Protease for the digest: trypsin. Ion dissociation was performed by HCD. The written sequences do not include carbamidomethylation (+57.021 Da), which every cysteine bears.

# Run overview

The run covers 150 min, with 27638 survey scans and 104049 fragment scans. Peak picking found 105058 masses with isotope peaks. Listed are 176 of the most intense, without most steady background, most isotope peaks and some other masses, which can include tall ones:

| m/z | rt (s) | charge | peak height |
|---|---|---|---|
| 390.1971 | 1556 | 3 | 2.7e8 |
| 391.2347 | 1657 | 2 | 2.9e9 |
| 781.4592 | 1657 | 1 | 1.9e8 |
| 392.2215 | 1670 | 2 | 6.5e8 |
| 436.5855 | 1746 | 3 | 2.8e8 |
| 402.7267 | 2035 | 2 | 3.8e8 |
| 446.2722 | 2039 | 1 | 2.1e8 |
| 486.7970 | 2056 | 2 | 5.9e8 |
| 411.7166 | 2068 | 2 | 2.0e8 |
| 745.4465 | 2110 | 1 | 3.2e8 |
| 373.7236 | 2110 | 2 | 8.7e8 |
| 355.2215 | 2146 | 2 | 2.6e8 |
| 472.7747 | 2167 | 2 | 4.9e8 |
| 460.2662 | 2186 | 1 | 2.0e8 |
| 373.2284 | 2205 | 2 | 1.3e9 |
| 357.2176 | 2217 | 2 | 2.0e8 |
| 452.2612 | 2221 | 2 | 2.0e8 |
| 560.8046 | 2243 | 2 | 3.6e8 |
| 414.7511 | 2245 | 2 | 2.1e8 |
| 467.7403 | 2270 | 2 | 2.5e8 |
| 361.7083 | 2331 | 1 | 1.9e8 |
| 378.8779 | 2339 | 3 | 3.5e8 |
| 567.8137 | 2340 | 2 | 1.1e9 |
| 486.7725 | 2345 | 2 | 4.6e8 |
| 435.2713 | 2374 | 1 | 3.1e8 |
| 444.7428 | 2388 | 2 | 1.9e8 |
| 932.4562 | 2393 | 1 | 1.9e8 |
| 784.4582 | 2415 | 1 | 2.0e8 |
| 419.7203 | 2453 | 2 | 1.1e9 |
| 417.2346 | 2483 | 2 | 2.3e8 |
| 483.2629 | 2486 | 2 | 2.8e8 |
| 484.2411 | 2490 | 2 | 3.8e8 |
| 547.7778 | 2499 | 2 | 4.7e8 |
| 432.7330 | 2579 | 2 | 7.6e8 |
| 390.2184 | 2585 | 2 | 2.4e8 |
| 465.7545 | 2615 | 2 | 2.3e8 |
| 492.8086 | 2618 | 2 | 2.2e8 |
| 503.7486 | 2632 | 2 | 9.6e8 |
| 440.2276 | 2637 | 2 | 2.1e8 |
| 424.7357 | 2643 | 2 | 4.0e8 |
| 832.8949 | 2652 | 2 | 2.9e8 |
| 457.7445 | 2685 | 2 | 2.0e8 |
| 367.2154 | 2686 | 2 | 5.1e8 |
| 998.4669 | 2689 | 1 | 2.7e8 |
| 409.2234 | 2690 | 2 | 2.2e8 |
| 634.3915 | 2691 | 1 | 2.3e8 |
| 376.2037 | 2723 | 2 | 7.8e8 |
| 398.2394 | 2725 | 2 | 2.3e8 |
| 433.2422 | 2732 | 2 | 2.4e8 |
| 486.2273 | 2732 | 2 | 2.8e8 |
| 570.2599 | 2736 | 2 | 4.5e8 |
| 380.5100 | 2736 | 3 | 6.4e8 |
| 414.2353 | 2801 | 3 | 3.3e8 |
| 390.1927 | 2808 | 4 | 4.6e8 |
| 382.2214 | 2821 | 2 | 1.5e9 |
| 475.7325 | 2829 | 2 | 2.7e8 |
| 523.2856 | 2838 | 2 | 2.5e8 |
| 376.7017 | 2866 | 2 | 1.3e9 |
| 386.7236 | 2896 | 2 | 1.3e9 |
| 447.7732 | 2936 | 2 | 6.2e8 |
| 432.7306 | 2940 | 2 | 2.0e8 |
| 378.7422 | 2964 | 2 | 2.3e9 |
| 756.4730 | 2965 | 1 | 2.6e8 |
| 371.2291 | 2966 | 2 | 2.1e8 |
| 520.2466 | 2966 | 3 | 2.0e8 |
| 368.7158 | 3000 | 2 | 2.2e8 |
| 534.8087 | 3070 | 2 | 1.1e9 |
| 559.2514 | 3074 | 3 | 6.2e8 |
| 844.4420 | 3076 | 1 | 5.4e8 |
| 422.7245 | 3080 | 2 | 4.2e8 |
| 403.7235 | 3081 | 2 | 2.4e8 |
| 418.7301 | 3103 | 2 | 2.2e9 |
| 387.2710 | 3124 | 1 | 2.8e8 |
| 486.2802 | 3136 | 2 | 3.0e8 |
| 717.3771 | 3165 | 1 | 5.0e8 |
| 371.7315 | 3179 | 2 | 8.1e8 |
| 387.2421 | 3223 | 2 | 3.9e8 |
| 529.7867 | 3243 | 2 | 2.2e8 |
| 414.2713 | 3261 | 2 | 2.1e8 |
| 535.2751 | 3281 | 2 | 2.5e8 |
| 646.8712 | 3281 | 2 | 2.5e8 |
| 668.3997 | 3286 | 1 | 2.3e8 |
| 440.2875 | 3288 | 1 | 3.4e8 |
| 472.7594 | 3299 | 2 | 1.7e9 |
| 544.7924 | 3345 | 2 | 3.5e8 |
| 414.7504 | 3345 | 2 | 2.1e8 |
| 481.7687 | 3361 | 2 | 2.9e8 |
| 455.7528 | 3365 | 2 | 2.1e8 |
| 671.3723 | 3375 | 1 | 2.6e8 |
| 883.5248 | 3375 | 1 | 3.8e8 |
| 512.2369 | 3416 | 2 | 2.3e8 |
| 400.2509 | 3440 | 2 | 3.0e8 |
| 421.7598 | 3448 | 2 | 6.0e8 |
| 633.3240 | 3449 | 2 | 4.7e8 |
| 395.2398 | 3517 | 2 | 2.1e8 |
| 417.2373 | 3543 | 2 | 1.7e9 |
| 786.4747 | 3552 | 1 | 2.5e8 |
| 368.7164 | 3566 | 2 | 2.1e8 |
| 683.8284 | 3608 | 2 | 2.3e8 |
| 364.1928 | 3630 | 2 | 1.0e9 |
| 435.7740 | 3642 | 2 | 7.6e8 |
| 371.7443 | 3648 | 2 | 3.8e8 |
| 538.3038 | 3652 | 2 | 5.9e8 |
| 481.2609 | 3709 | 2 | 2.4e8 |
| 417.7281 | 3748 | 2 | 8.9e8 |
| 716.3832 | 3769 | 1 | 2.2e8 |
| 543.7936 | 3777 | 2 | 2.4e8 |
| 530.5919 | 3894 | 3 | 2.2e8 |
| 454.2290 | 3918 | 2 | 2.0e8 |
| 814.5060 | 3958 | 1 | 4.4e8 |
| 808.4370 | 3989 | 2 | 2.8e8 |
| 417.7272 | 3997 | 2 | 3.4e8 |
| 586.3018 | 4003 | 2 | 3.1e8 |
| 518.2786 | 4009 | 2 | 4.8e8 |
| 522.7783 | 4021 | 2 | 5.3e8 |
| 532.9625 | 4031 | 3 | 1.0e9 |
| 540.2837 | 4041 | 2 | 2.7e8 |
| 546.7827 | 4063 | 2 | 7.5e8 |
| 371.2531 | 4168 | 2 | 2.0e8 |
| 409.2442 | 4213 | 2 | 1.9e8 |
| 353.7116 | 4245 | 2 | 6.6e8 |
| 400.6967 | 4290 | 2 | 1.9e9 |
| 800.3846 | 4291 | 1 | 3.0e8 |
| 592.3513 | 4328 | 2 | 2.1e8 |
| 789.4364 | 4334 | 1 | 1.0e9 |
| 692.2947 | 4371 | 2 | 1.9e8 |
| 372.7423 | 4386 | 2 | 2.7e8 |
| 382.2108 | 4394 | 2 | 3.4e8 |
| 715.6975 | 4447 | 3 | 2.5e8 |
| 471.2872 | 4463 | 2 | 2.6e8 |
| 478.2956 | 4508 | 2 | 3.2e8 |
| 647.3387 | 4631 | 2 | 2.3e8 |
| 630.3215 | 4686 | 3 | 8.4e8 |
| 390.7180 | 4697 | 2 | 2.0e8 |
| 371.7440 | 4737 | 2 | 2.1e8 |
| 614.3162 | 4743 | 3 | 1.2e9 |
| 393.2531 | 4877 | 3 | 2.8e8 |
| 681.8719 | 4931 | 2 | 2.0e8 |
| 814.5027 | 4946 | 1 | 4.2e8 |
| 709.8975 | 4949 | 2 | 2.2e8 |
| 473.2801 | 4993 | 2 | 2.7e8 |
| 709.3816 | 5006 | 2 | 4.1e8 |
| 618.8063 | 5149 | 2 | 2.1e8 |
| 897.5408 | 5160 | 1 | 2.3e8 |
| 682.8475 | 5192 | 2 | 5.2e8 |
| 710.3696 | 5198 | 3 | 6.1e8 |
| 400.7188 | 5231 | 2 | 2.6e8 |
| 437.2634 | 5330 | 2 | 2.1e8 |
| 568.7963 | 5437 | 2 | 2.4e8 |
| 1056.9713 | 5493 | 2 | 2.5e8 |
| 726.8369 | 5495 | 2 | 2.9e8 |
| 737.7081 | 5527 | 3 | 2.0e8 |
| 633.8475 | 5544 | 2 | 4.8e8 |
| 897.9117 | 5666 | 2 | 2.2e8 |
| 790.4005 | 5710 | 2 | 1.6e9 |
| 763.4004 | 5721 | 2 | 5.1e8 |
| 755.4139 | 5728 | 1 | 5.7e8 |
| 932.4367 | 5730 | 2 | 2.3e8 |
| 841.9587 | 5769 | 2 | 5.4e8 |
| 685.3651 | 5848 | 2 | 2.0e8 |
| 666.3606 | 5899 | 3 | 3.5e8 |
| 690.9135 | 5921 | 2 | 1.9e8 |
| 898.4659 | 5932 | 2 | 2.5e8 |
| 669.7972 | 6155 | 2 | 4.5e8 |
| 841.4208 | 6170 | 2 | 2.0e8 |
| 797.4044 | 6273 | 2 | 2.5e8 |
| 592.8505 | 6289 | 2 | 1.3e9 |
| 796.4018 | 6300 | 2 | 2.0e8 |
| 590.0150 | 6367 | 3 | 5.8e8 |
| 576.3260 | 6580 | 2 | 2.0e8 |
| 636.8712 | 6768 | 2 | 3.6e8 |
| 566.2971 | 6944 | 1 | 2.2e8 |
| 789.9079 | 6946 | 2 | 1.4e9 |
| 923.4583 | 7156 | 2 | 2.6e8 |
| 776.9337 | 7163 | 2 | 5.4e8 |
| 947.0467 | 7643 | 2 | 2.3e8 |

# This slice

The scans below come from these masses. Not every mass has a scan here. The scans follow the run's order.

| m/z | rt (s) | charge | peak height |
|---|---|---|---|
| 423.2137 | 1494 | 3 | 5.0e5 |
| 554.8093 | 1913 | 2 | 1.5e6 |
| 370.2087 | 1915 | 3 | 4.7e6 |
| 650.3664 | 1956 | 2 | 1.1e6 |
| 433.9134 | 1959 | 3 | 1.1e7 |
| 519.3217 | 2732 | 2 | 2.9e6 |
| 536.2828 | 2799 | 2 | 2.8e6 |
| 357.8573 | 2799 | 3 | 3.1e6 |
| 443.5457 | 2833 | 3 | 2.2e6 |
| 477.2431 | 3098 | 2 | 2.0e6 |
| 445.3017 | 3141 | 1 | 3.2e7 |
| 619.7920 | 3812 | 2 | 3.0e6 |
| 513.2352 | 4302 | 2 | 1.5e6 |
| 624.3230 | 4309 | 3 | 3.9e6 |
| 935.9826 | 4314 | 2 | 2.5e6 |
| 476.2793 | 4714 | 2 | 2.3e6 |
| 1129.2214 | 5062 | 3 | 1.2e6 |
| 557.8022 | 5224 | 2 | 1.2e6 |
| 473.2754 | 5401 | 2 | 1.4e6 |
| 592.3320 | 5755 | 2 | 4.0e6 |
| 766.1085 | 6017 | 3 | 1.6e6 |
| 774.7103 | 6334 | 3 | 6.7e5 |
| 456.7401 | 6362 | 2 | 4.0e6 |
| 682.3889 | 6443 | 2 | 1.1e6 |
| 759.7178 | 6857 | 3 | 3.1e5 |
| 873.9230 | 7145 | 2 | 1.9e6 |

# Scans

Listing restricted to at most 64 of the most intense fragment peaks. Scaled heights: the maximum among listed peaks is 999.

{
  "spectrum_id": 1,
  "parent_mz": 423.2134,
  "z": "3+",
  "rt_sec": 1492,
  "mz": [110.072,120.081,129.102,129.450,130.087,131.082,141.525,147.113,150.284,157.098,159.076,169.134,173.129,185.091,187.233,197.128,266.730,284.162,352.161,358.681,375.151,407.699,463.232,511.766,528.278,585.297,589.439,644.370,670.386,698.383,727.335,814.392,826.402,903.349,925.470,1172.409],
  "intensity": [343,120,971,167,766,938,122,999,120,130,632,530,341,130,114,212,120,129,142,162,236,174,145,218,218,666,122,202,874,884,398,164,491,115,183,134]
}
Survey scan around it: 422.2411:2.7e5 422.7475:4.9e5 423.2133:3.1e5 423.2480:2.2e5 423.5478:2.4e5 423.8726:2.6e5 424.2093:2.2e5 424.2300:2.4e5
Matched peaks: y1 at 147.113 | y1-H2O at 129.102 | a2 at 131.082 | y1-NH3 at 130.087 | b2 at 159.076 | internal PV-CO at 169.134 | y7 at 826.402 | y6 at 727.335 | H immonium at 110.072 | y9^2 at 511.766 | internal PV at 197.128 | y8 at 925.470 | internal VG at 157.098 | internal SP at 185.091 | internal SPV at 284.162
Proposed sequence: SASPVVGEHQEK (confident)

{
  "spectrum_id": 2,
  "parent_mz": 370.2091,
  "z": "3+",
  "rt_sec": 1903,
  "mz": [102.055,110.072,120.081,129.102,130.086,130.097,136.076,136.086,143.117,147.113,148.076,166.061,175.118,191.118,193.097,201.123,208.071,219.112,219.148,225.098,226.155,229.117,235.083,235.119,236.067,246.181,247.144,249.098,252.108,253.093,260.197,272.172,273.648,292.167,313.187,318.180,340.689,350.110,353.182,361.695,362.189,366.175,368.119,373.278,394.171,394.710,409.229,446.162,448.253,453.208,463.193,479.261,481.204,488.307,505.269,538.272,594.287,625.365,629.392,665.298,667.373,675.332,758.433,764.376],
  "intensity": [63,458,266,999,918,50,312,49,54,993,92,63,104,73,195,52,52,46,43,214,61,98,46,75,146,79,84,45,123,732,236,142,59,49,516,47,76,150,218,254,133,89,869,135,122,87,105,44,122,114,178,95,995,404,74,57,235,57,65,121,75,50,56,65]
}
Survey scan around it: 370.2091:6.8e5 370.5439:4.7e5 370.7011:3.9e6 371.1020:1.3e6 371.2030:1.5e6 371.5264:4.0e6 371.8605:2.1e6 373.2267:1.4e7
Matched peaks: a2 at 129.102 | y1 at 147.113 | y1-NH3 at 130.086 | H immonium at 110.072 | internal GGH at 252.108 | y9^2 at 448.253 | b8 at 665.298 | y2 at 246.181 | y11^2 at 505.269 | y7 at 629.392 | b9 at 764.376 | E immonium at 102.055 | y8 at 758.433 | y10^3 at 318.180
Proposed sequence: VGGHEGAGVVVK (confident)

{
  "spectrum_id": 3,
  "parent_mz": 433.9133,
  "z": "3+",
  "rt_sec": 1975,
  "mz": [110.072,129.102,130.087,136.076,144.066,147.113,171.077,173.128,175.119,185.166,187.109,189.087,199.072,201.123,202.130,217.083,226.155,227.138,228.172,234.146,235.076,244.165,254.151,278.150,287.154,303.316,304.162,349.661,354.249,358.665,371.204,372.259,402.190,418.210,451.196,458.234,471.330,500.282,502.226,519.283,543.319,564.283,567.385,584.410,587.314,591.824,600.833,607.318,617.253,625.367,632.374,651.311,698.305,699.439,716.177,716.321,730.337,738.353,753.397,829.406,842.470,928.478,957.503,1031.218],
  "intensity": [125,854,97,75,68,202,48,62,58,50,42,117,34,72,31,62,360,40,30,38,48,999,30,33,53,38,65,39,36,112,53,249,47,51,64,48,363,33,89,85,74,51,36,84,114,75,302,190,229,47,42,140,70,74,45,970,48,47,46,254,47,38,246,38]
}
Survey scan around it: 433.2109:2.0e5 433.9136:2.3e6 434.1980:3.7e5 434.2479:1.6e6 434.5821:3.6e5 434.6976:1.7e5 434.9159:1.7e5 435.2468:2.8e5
Matched peaks: y2 at 244.165 | b6 at 716.321 | y1-H2O at 129.102 | y4 at 471.330 | y2-H2O at 226.155 | y10^2 at 600.833 | b7 at 829.406 | y3 at 372.259 | y1 at 147.113 | internal TD-CO at 189.087 | b6^2 at 358.665 | y1-NH3 at 130.087 | internal DRET at 502.226 | y5 at 584.410 | y10-H2O^2 at 591.824 | y9^2 at 543.319 | y6 at 699.439 | b6-H2O at 698.305 | internal TD at 217.083 | b3 at 371.204 | a2 at 187.109 | y2-NH3 at 227.138 | b6-H2O^2 at 349.661 | b8 at 928.478 | y3-H2O at 354.249 | y5-NH3 at 567.385 | internal TD-H2O at 199.072 | internal VK at 228.172
Proposed sequence: VDRETDIVKPK (confident)

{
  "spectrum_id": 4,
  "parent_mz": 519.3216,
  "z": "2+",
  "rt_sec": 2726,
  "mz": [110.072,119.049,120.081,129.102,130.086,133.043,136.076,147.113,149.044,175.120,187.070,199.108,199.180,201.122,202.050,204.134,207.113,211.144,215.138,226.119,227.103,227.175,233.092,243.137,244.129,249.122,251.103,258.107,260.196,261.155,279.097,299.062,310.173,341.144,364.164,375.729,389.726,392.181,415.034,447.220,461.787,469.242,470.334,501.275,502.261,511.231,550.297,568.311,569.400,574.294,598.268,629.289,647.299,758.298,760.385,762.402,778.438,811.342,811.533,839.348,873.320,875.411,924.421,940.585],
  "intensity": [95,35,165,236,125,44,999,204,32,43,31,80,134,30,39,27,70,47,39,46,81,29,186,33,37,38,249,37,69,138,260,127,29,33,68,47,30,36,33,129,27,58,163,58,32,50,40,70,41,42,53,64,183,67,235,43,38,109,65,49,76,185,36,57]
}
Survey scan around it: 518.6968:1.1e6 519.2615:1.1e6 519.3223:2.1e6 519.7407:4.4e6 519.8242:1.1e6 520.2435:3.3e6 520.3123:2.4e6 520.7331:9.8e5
Matched peaks: y1-H2O at 129.102 | y1 at 147.113 | y4 at 470.334 | y1-NH3 at 130.086 | b2 at 227.103 | a2 at 199.108 | b5 at 568.311 | y2 at 260.196 | y7 at 811.533 | b4 at 469.242 | y8 at 940.585 | b4-H2O^2 at 226.119 | y5 at 569.400 | b5-H2O at 550.297 | b7 at 778.438 | b3 at 341.144 | b7^2 at 389.726 | y8-H2O^2 at 461.787
Proposed sequence: PENKVPLIK (confident)

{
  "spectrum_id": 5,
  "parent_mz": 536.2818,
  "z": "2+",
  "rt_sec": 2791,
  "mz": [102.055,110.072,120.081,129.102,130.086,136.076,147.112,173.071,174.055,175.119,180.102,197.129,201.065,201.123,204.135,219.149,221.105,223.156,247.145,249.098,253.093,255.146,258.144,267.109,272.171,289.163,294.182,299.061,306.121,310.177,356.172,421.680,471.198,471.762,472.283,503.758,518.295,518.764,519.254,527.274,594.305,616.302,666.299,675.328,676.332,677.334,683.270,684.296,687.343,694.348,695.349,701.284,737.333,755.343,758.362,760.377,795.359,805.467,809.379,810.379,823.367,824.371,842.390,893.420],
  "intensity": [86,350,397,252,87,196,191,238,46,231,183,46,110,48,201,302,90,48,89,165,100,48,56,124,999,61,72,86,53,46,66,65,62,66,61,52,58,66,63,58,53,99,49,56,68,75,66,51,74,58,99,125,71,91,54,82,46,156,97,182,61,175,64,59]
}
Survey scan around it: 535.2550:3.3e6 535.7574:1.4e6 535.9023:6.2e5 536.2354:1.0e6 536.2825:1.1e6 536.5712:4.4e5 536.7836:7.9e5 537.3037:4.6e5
Matched peaks: F immonium at 120.081 | H immonium at 110.072 | y1-H2O at 129.102 | y2 at 204.135 | y1 at 147.112 | b2-H2O at 249.098 | b2 at 267.109 | b7 at 755.343 | y1-NH3 at 130.086 | a1 at 102.055 | b7-H2O at 737.333 | y9^2 at 471.762 | b4 at 471.198 | precursor-H2O^2 at 527.274 | b3-H2O at 306.121 | b6-H2O at 666.299
Proposed sequence: EHGFVNAIGK (confident)

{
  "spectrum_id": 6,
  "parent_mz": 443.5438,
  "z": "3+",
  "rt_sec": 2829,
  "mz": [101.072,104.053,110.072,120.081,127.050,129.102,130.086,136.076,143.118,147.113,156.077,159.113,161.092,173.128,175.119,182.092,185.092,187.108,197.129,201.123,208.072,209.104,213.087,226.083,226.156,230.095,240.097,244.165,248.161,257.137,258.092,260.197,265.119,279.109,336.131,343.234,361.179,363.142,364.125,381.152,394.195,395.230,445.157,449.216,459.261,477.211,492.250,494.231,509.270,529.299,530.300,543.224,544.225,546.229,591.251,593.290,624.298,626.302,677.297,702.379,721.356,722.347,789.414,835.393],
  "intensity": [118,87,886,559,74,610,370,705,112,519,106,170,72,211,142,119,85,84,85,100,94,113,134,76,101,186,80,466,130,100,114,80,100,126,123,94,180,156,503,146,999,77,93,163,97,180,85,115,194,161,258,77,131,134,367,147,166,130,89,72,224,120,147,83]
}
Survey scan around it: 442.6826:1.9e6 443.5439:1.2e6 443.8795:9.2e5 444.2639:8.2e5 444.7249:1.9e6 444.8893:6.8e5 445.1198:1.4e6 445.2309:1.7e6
Matched peaks: H immonium at 110.072 | y1-H2O at 129.102 | F immonium at 120.081 | y1 at 147.113 | b3-NH3 at 364.125 | y1-NH3 at 130.086 | b5-NH3 at 591.251 | y6 at 721.356 | y4 at 509.270 | b4-NH3 at 477.211 | y6^2 at 361.179 | y5 at 624.298 | b3-H2O at 363.142 | b3 at 381.152 | internal PD at 213.087 | y2 at 248.161 | a1 at 101.072 | b4 at 494.231 | internal PD-CO at 185.092 | y4-NH3 at 492.250 | y7 at 835.393 | y3 at 395.230 | b2-H2O at 226.083
Proposed sequence: QDHINPDNFTK (confident)

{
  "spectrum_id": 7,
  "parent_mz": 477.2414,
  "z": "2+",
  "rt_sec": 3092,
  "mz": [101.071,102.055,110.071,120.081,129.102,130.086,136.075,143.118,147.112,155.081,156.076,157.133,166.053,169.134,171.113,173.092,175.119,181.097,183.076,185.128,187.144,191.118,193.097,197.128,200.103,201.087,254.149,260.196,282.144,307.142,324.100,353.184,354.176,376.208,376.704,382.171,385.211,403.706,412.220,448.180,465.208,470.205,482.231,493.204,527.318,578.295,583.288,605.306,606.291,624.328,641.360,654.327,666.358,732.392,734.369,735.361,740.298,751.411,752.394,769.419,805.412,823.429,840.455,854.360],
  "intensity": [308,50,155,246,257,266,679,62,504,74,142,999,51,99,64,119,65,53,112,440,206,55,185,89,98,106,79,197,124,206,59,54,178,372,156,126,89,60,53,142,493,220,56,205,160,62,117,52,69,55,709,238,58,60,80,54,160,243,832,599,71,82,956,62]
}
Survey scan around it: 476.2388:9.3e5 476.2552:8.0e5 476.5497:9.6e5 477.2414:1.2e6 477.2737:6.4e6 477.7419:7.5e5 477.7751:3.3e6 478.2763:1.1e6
Matched peaks: Y immonium at 136.075 | y1 at 147.112 | y1-NH3 at 130.086 | y1-H2O at 129.102 | y5 at 654.327 | y3 at 470.205 | y2 at 307.142 | b3-H2O at 282.144 | a2 at 173.092 | y4 at 583.288 | b2-H2O at 183.076 | b2 at 201.087 | b4-H2O at 353.184 | a1 at 102.055
Proposed sequence: EAVALYCK (confident)

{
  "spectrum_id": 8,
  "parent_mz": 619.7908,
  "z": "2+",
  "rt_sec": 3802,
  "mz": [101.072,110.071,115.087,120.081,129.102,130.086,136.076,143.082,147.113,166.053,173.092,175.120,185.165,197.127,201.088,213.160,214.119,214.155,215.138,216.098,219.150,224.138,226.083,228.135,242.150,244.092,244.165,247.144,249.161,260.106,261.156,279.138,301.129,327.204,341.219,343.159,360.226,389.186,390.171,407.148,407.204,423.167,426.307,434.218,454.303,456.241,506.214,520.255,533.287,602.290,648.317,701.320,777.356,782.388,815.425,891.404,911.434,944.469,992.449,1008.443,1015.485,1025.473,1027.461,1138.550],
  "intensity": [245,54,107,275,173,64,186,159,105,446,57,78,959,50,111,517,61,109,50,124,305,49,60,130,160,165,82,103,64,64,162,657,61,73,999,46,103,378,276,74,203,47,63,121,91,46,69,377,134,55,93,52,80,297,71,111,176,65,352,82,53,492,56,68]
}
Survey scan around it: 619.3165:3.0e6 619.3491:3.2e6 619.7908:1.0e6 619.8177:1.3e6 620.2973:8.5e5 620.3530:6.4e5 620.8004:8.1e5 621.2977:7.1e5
Matched peaks: y7^2 at 389.186 | y9 at 992.449 | a2 at 219.150 | F immonium at 120.081 | y5 at 533.287 | y4 at 434.218 | y8 at 891.404 | b2 at 247.144 | y6 at 648.317 | y7 at 777.356 | y1 at 175.120
Proposed sequence: FVTNEDVGAMR (fairly confident)

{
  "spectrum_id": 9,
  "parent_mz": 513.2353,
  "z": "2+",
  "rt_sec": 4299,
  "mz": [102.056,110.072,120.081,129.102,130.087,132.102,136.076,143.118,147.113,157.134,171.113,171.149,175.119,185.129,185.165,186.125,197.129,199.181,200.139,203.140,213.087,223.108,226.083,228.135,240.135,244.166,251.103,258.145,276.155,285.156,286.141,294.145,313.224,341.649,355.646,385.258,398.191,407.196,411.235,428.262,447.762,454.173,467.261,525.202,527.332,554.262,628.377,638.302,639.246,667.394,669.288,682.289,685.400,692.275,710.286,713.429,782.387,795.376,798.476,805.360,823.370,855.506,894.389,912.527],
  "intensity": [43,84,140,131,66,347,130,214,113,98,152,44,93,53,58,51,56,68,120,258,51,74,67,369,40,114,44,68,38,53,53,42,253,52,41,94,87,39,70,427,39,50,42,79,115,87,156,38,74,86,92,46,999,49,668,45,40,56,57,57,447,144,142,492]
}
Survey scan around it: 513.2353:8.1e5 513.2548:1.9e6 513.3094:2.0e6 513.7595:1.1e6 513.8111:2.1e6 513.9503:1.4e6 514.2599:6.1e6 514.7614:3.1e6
Matched peaks: F immonium at 120.081 | y1-H2O at 129.102 | y1 at 147.113 | y5 at 669.288 | y4 at 554.262 | y2-H2O at 258.145 | b2-H2O at 226.083 | y1-NH3 at 130.087 | a1 at 102.056 | y6 at 782.387 | y3 at 407.196 | y2 at 276.155
Proposed sequence: ENLDFMEK (fairly confident)

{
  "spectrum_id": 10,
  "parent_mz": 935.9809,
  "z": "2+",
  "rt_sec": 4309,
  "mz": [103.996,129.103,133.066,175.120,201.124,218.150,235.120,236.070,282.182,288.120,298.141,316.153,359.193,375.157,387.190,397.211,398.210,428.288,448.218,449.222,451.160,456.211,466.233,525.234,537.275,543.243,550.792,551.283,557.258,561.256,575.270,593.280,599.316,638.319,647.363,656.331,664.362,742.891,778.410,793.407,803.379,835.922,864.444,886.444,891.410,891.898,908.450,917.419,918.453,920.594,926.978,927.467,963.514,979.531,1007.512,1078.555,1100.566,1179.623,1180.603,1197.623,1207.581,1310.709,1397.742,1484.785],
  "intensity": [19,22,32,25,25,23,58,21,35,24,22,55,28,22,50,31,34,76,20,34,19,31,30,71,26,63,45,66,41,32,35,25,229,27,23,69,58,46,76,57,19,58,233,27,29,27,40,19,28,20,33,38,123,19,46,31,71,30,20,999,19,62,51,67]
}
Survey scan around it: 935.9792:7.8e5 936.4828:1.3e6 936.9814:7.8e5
Matched peaks: y11 at 1197.623 | y8 at 864.444 | y11^2 at 599.316 | y9 at 963.514 | y15^2 at 778.410 | y10 at 1100.566 | b7-H2O at 656.331 | y14 at 1484.785 | y5 at 551.283 | b6-H2O at 543.243 | y12 at 1310.709 | internal PH at 235.120 | y16^2 at 835.922 | y6 at 664.362 | y7 at 793.407 | b3 at 316.153 | y13 at 1397.742 | b4 at 387.190 | y14^2 at 742.891 | b10 at 1007.512 | y10^2 at 550.792 | b9 at 908.450 | precursor-NH3^2 at 927.467 | precursor-H2O^2 at 926.978 | b6 at 561.256 | b11 at 1078.555 | b5-H2O at 456.211 | y11-H2O at 1179.623 | a4 at 359.193 | y17^2 at 886.444 | b2 at 201.124 | y1 at 175.120 | internal TDA at 288.120 | b3-H2O at 298.141 | y11-NH3 at 1180.603
Proposed sequence: VTDASSLPHVAELSSTTR (confident)

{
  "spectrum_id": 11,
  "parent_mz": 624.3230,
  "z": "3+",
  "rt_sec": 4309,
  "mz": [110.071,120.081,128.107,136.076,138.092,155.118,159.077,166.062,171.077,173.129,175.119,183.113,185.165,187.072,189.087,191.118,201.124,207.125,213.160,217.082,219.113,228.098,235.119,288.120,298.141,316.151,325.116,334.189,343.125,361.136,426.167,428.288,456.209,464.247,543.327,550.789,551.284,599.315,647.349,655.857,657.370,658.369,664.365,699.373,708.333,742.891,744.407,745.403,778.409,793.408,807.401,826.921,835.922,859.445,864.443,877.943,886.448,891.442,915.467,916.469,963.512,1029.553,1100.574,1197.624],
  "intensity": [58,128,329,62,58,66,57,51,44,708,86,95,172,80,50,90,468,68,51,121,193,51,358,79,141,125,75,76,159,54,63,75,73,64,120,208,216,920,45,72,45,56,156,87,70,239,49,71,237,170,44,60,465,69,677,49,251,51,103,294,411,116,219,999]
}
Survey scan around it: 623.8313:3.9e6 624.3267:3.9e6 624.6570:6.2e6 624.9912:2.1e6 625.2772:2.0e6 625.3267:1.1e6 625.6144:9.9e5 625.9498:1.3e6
Same neutral mass as scan 10, at another charge and at about the same time. Recurring here: scan 10's y10, y10^2, y11, y11^2, y14^2, y15^2, y16^2 and y17^2.
Matched peaks: y11 at 1197.624 | y11^2 at 599.315 | a2 at 173.129 | y8 at 864.443 | b2 at 201.124 | y16^2 at 835.922 | y9 at 963.512 | internal PH at 235.119 | y17^2 at 886.448 | y14^2 at 742.891 | y15^2 at 778.409 | y10 at 1100.574 | y5 at 551.284 | y10^2 at 550.789 | y7 at 793.408 | y6 at 664.365 | b3-H2O at 298.141 | b3 at 316.151 | internal TD at 217.082 | b2-H2O at 183.113 | y13^2 at 699.373 | y1 at 175.119 | internal DA at 187.072 | internal TDA at 288.120 | internal PHV at 334.189 | b5-H2O at 456.209 | y12^2 at 655.857 | internal PH-CO at 207.125 | y4 at 464.247 | y16-H2O^2 at 826.921 | H immonium at 110.071 | internal AS at 159.077 | internal DASS at 361.136 | internal ST at 189.087 | y12-NH3^2 at 647.349 | internal ST-H2O at 171.077
Proposed sequence: VTDASSLPHVAELSSTTR (confident)

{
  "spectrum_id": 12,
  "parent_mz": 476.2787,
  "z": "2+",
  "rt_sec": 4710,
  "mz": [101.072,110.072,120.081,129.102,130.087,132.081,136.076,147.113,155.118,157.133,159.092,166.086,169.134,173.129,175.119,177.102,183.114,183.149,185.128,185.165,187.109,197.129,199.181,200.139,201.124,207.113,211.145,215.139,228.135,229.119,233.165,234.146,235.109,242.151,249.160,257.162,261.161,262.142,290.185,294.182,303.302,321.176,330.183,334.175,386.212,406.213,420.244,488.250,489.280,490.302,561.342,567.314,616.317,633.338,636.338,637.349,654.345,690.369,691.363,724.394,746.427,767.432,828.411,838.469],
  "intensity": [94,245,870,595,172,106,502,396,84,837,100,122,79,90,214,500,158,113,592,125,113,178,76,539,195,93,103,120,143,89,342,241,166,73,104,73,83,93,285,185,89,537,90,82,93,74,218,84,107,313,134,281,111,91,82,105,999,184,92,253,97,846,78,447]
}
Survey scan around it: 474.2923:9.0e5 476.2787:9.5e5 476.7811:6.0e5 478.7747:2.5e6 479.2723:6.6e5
Matched peaks: y6 at 654.345 | F immonium at 120.081 | y7 at 767.432 | a2 at 157.133 | y1-H2O at 129.102 | b2 at 185.128 | y3 at 321.176 | y8 at 838.469 | y1 at 147.113 | y5 at 567.314 | y2 at 234.146 | y4 at 420.244 | internal IS at 201.124 | y1-NH3 at 130.087 | internal SF at 235.109 | internal IS-H2O at 183.114 | internal VS at 187.109 | internal SF-CO at 207.113 | internal IS-CO at 173.129 | internal SFV at 334.175 | y6-H2O at 636.338
Proposed sequence: LAISFVSSK (confident)

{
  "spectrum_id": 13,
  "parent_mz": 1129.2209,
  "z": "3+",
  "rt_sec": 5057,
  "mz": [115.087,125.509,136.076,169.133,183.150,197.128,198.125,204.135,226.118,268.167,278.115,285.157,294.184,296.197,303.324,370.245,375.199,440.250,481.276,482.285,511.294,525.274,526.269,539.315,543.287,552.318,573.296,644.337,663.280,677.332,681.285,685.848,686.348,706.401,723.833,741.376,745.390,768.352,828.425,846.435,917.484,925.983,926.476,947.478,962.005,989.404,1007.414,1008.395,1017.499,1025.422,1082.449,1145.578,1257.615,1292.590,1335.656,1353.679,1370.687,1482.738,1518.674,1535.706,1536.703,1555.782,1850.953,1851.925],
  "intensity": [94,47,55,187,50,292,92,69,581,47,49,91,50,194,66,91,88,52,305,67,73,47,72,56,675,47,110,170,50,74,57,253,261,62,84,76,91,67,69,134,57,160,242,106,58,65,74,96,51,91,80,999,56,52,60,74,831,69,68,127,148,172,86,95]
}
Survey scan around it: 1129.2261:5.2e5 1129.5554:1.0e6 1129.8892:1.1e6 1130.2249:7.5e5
Matched peaks: y12 at 1145.578 | y14 at 1370.687 | y6 at 543.287 | internal QP at 226.118 | internal PVVGQ at 481.276 | internal PV at 197.128 | y14^2 13C at 686.348 | y14^2 at 685.848 | internal PVV at 296.197 | internal PV-CO at 169.133 | y16 at 1555.782 | y7 at 644.337 | y19^2 at 925.983 | b17 13C at 1536.703 | y9 at 846.435 | b17 at 1535.706 | y12^2 at 573.296 | y10 at 947.478 | b11-NH3 at 1008.395 | internal QP-CO at 198.125 | y8 at 745.390 | b11 at 1025.422 | internal VGQ at 285.157 | y4 at 375.199 | y19 at 1850.953 | b12 at 1082.449 | y15-NH3^2 at 741.376 | y14-NH3^2 at 677.332 | b11-H2O at 1007.414 | y14-NH3 at 1353.679 | y6-NH3 at 526.269 | y2 at 204.135 | y9-H2O at 828.425 | b17-NH3 at 1518.674 | b7 at 681.285 | y19-NH3^2 at 917.484 | Y immonium at 136.076 | b14 at 1292.590 | b7-H2O at 663.280 | internal YN at 278.115 | internal GPI at 268.167
Proposed sequence: STYNSGATDGAGPITAAPVVGQPQPTTTTTPAGNGK (fairly confident)

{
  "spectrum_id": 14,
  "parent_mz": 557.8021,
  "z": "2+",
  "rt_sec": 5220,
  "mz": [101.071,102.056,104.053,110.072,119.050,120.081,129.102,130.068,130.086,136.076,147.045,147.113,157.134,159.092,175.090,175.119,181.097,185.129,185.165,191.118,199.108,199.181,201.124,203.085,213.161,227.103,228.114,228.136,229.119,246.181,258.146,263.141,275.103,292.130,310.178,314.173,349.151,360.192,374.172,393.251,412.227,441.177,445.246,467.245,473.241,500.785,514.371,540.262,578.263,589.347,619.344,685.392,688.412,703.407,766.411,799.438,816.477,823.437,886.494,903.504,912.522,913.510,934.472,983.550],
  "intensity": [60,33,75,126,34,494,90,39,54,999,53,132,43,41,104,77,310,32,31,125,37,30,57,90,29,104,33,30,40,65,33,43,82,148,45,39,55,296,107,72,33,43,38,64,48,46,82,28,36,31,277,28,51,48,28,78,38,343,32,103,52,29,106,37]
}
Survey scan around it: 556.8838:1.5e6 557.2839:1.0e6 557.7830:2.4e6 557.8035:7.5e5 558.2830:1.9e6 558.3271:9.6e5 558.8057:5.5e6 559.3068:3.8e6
Matched peaks: Y immonium at 136.076 | y1 at 147.113 | a2 at 175.090 | y1-H2O at 129.102 | b2 at 203.085 | y6 at 799.438 | M immonium at 104.053 | y2 at 246.181 | y1-NH3 at 130.086 | y7 at 912.522 | internal NYY at 441.177 | y8 at 983.550 | y5 at 685.392
Proposed sequence: MAINYYLVK (fairly confident)

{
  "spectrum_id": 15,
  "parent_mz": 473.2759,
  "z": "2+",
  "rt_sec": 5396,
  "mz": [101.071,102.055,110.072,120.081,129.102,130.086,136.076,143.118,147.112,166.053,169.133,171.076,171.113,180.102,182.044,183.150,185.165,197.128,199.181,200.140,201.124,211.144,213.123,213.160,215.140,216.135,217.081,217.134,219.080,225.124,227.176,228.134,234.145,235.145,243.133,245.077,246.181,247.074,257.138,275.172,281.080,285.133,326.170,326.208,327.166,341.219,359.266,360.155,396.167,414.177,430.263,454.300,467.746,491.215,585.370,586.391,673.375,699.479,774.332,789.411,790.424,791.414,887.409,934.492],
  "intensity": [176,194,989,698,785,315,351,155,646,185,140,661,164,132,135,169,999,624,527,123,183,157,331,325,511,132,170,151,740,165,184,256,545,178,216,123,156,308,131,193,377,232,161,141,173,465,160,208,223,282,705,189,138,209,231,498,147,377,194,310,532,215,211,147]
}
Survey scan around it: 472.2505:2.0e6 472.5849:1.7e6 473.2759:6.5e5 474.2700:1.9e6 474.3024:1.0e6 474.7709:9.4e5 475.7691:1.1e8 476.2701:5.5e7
Matched peaks: y1-H2O at 129.102 | a2 at 219.080 | y1 at 147.112 | y5 at 586.391 | y6 at 699.479 | y1-NH3 at 130.086 | b2 at 247.074 | b3 at 360.155 | Q immonium at 101.071 | y3 at 359.266 | y2 at 246.181
Proposed sequence: DMIVQLVK (confident)

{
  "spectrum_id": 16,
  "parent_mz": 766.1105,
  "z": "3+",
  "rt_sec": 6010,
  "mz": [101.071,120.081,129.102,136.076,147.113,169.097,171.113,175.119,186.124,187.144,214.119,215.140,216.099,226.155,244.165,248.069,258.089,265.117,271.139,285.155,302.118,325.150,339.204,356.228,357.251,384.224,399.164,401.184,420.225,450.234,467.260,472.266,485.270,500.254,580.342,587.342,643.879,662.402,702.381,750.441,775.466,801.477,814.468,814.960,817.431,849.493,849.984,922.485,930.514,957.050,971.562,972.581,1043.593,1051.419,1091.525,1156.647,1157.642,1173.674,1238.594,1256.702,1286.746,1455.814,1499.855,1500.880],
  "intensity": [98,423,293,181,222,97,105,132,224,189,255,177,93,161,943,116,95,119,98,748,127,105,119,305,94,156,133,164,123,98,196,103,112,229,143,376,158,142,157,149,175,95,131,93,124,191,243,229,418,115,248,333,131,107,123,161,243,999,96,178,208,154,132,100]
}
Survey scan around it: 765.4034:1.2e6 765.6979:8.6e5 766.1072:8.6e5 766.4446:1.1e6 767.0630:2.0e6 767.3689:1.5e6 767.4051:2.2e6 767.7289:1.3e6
Matched peaks: y10 at 1173.674 | y2 at 244.165 | b3 at 285.155 | y10^2 at 587.342 | a4 at 356.228 | y1-H2O at 129.102 | internal NV at 214.119 | y16^2 at 849.984 | internal NV-CO at 186.124 | y1 at 147.113 | y11 at 1286.746 | b5-H2O at 467.260 | y7 at 849.493 | internal TI-CO at 187.144 | internal TI at 215.140 | y10-NH3 at 1156.647 | y2-H2O at 226.155 | y11^2 at 643.879 | b4 at 384.224 | y14^2 at 750.441 | b6-H2O at 580.342 | y14 at 1499.855 | y15^2 at 814.468 | y18^2 at 957.050 | b5 at 485.270 | b2 at 171.113 | internal GNV at 271.139 | Q immonium at 101.071 | y3 at 357.251
Proposed sequence: LGNVTIAQGGVLPNIHQNLLPK (confident)

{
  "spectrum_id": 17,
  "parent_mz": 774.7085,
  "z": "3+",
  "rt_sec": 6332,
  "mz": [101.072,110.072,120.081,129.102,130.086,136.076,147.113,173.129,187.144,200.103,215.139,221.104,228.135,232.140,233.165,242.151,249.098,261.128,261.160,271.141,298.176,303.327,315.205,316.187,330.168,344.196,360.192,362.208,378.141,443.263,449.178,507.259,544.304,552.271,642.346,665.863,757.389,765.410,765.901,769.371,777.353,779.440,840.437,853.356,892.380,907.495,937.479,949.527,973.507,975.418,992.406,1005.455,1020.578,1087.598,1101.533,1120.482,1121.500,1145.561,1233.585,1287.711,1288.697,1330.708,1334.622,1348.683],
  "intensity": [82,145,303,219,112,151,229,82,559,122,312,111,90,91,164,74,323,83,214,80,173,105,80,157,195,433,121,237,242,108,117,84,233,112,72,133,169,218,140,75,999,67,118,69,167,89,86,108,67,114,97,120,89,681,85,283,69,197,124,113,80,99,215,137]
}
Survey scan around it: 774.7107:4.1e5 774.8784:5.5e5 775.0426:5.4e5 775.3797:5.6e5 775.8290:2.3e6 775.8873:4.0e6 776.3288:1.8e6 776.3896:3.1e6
Matched peaks: y3^2 at 187.144 | b2 at 249.098 | F immonium at 120.081 | b3 at 378.141 | y1 at 147.113 | y1-H2O at 129.102 | H immonium at 110.072 | y11^2 at 665.863 | b4 at 449.178 | b17^2 at 975.418 | y1-NH3 at 130.086 | a2 at 221.104 | y8 at 949.527 | y11 at 1330.708 | b9 at 992.406 | y16^2 at 937.479 | Q immonium at 101.072 | b15-NH3^2 at 853.356
Proposed sequence: (-17.03)-QHEAGQTEQPFHFDSLNLLK (fairly confident)

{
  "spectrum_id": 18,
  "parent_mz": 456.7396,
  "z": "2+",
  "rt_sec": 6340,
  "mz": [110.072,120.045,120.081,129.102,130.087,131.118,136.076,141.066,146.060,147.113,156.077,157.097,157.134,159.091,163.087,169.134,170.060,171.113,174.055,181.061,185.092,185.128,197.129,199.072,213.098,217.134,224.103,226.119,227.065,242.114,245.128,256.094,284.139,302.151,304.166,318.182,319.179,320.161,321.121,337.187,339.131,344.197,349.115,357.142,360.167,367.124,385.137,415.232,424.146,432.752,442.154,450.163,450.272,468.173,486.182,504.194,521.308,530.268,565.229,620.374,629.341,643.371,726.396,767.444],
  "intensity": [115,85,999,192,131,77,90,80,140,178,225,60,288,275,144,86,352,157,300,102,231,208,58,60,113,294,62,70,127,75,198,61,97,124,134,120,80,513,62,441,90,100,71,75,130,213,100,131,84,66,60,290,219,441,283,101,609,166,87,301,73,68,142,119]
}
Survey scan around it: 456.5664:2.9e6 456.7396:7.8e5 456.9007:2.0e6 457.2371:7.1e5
Matched peaks: F immonium at 120.081 | W immonium at 159.091 | y1 at 156.077 | y5 at 530.268 | y7 at 726.396 | y3 at 360.167 | internal GLF at 318.182 | H immonium at 110.072 | y2 at 213.098 | b2 at 284.139 | y6 at 629.341
Proposed sequence: WPVGLFGH (fairly confident)

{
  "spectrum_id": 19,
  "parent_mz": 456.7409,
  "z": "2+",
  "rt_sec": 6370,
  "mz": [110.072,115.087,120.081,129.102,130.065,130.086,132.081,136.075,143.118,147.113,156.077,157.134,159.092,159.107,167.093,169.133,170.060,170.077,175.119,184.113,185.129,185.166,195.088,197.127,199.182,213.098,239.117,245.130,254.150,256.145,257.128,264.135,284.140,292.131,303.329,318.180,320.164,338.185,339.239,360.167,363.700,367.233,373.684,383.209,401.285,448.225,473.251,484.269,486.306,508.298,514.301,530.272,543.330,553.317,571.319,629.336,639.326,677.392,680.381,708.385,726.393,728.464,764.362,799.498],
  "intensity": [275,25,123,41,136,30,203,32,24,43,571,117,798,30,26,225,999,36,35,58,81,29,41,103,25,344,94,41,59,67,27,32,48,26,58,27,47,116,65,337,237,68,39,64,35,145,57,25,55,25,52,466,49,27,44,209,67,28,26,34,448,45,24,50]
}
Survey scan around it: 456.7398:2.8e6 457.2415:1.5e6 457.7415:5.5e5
The same precursor as scan 18. Shared peaks include that scan's b2, y1, y2, y3, y5, y6 and y7.
Matched peaks: W immonium at 159.092 | y1 at 156.077 | y5 at 530.272 | y7 at 726.393 | y2 at 213.098 | y3 at 360.167 | H immonium at 110.072 | y7^2 at 363.700 | internal PV-CO at 169.133 | y6 at 629.336 | precursor-NH3^2 at 448.225 | F immonium at 120.081 | internal PV at 197.127 | internal PVGL at 367.233 | a2 at 256.145 | b3 at 383.209 | internal PVG at 254.150 | y4 at 473.251 | internal PVGLF at 514.301 | b2 at 284.140 | y2-H2O at 195.088 | b5 at 553.317 | internal GLF at 318.180
Proposed sequence: WPVGLFGH (confident)

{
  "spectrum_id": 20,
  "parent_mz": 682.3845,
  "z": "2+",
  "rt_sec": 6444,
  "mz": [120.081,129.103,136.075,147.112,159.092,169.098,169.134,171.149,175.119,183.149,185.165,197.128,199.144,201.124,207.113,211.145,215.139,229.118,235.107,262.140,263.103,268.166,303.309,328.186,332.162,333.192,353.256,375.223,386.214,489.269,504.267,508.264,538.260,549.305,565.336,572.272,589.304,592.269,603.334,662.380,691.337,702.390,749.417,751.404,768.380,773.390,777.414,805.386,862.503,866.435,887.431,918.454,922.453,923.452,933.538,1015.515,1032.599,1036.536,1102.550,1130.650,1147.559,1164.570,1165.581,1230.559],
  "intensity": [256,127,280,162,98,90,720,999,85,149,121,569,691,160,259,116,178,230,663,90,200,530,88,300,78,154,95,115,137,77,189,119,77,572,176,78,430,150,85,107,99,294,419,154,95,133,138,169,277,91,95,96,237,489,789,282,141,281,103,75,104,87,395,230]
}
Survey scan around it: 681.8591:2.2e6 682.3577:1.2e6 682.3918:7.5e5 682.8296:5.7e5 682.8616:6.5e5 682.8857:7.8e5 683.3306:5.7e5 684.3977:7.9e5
Matched peaks: y9 at 933.538 | b2 at 235.107 | y5 at 549.305 | internal APV at 268.166 | y7 at 749.417 | b7 at 702.390 | Y immonium at 136.075 | y8 at 862.503 | a2 at 207.113 | F immonium at 120.081 | y11^2 at 565.336 | y1 at 147.112 | y10 at 1032.599 | y1-H2O at 129.103 | y6 at 662.380 | b3 at 332.162
Proposed sequence: YAPVAISLPAFSK (confident)

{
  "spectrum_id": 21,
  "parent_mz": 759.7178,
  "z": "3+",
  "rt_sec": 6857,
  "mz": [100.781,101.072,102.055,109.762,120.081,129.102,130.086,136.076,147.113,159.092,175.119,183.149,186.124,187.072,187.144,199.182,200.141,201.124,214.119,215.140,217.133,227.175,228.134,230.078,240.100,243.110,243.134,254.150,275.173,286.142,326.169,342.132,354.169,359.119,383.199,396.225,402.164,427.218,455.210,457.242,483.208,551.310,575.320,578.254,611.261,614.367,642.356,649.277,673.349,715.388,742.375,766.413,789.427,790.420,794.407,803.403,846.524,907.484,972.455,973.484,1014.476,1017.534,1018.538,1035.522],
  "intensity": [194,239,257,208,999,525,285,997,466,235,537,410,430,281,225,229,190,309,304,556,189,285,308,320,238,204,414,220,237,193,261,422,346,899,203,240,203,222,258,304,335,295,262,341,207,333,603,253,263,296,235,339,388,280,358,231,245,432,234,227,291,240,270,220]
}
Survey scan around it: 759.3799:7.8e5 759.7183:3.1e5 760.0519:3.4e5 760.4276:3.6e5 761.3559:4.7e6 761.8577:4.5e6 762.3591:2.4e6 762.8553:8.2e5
Matched peaks: none made
Proposed sequence: no confident match

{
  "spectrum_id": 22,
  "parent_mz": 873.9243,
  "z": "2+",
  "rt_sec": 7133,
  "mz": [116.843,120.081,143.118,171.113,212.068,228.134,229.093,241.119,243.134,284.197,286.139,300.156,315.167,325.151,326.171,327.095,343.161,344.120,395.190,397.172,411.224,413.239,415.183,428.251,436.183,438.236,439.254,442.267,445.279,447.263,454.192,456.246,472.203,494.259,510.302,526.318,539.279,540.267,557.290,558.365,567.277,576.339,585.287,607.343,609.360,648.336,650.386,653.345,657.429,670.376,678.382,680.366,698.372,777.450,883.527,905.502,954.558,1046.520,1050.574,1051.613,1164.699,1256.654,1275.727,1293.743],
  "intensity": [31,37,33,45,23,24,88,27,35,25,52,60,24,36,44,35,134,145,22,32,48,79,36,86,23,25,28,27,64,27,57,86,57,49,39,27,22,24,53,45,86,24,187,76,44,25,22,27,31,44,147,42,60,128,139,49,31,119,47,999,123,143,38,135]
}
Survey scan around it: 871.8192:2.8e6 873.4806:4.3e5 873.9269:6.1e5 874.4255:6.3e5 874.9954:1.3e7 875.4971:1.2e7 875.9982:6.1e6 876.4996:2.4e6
Matched peaks: b3 at 344.120 | y11 at 1256.654 | y9 at 1046.520 | b2 at 229.093 | F immonium at 120.081 | b3-NH3 at 327.095 | y5 at 648.336 | b2-NH3 at 212.068
Proposed sequence: NNDFPLPSVDLLCDK (fairly confident)

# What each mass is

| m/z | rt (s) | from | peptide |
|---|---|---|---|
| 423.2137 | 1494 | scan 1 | SASPVVGEHQEK |
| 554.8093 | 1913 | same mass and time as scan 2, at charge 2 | VGGHEGAGVVVK |
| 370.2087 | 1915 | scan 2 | VGGHEGAGVVVK |
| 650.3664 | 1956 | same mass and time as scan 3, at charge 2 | VDRETDIVKPK |
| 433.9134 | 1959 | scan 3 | VDRETDIVKPK |
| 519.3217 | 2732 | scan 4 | PENKVPLIK |
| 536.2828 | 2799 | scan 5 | EHGFVNAIGK |
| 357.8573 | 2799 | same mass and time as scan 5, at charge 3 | EHGFVNAIGK |
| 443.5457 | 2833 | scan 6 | QDHINPDNFTK |
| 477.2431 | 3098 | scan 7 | EAVALYCK |
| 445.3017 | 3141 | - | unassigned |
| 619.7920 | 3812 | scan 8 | FVTNEDVGAMR |
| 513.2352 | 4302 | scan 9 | ENLDFMEK |
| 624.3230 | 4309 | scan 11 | VTDASSLPHVAELSSTTR |
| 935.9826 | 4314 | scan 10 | VTDASSLPHVAELSSTTR |
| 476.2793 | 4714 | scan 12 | LAISFVSSK |
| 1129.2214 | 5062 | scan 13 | STYNSGATDGAGPITAAPVVGQPQPTTTTTPAGNGK |
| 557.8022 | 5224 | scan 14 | MAINYYLVK |
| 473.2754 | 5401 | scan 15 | DMIVQLVK |
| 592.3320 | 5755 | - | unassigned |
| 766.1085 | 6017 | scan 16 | LGNVTIAQGGVLPNIHQNLLPK |
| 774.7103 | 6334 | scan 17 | (-17.03)-QHEAGQTEQPFHFDSLNLLK |
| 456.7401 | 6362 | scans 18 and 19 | WPVGLFGH |
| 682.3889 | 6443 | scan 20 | YAPVAISLPAFSK |
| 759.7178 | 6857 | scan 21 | unassigned |
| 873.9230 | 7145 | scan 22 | NNDFPLPSVDLLCDK |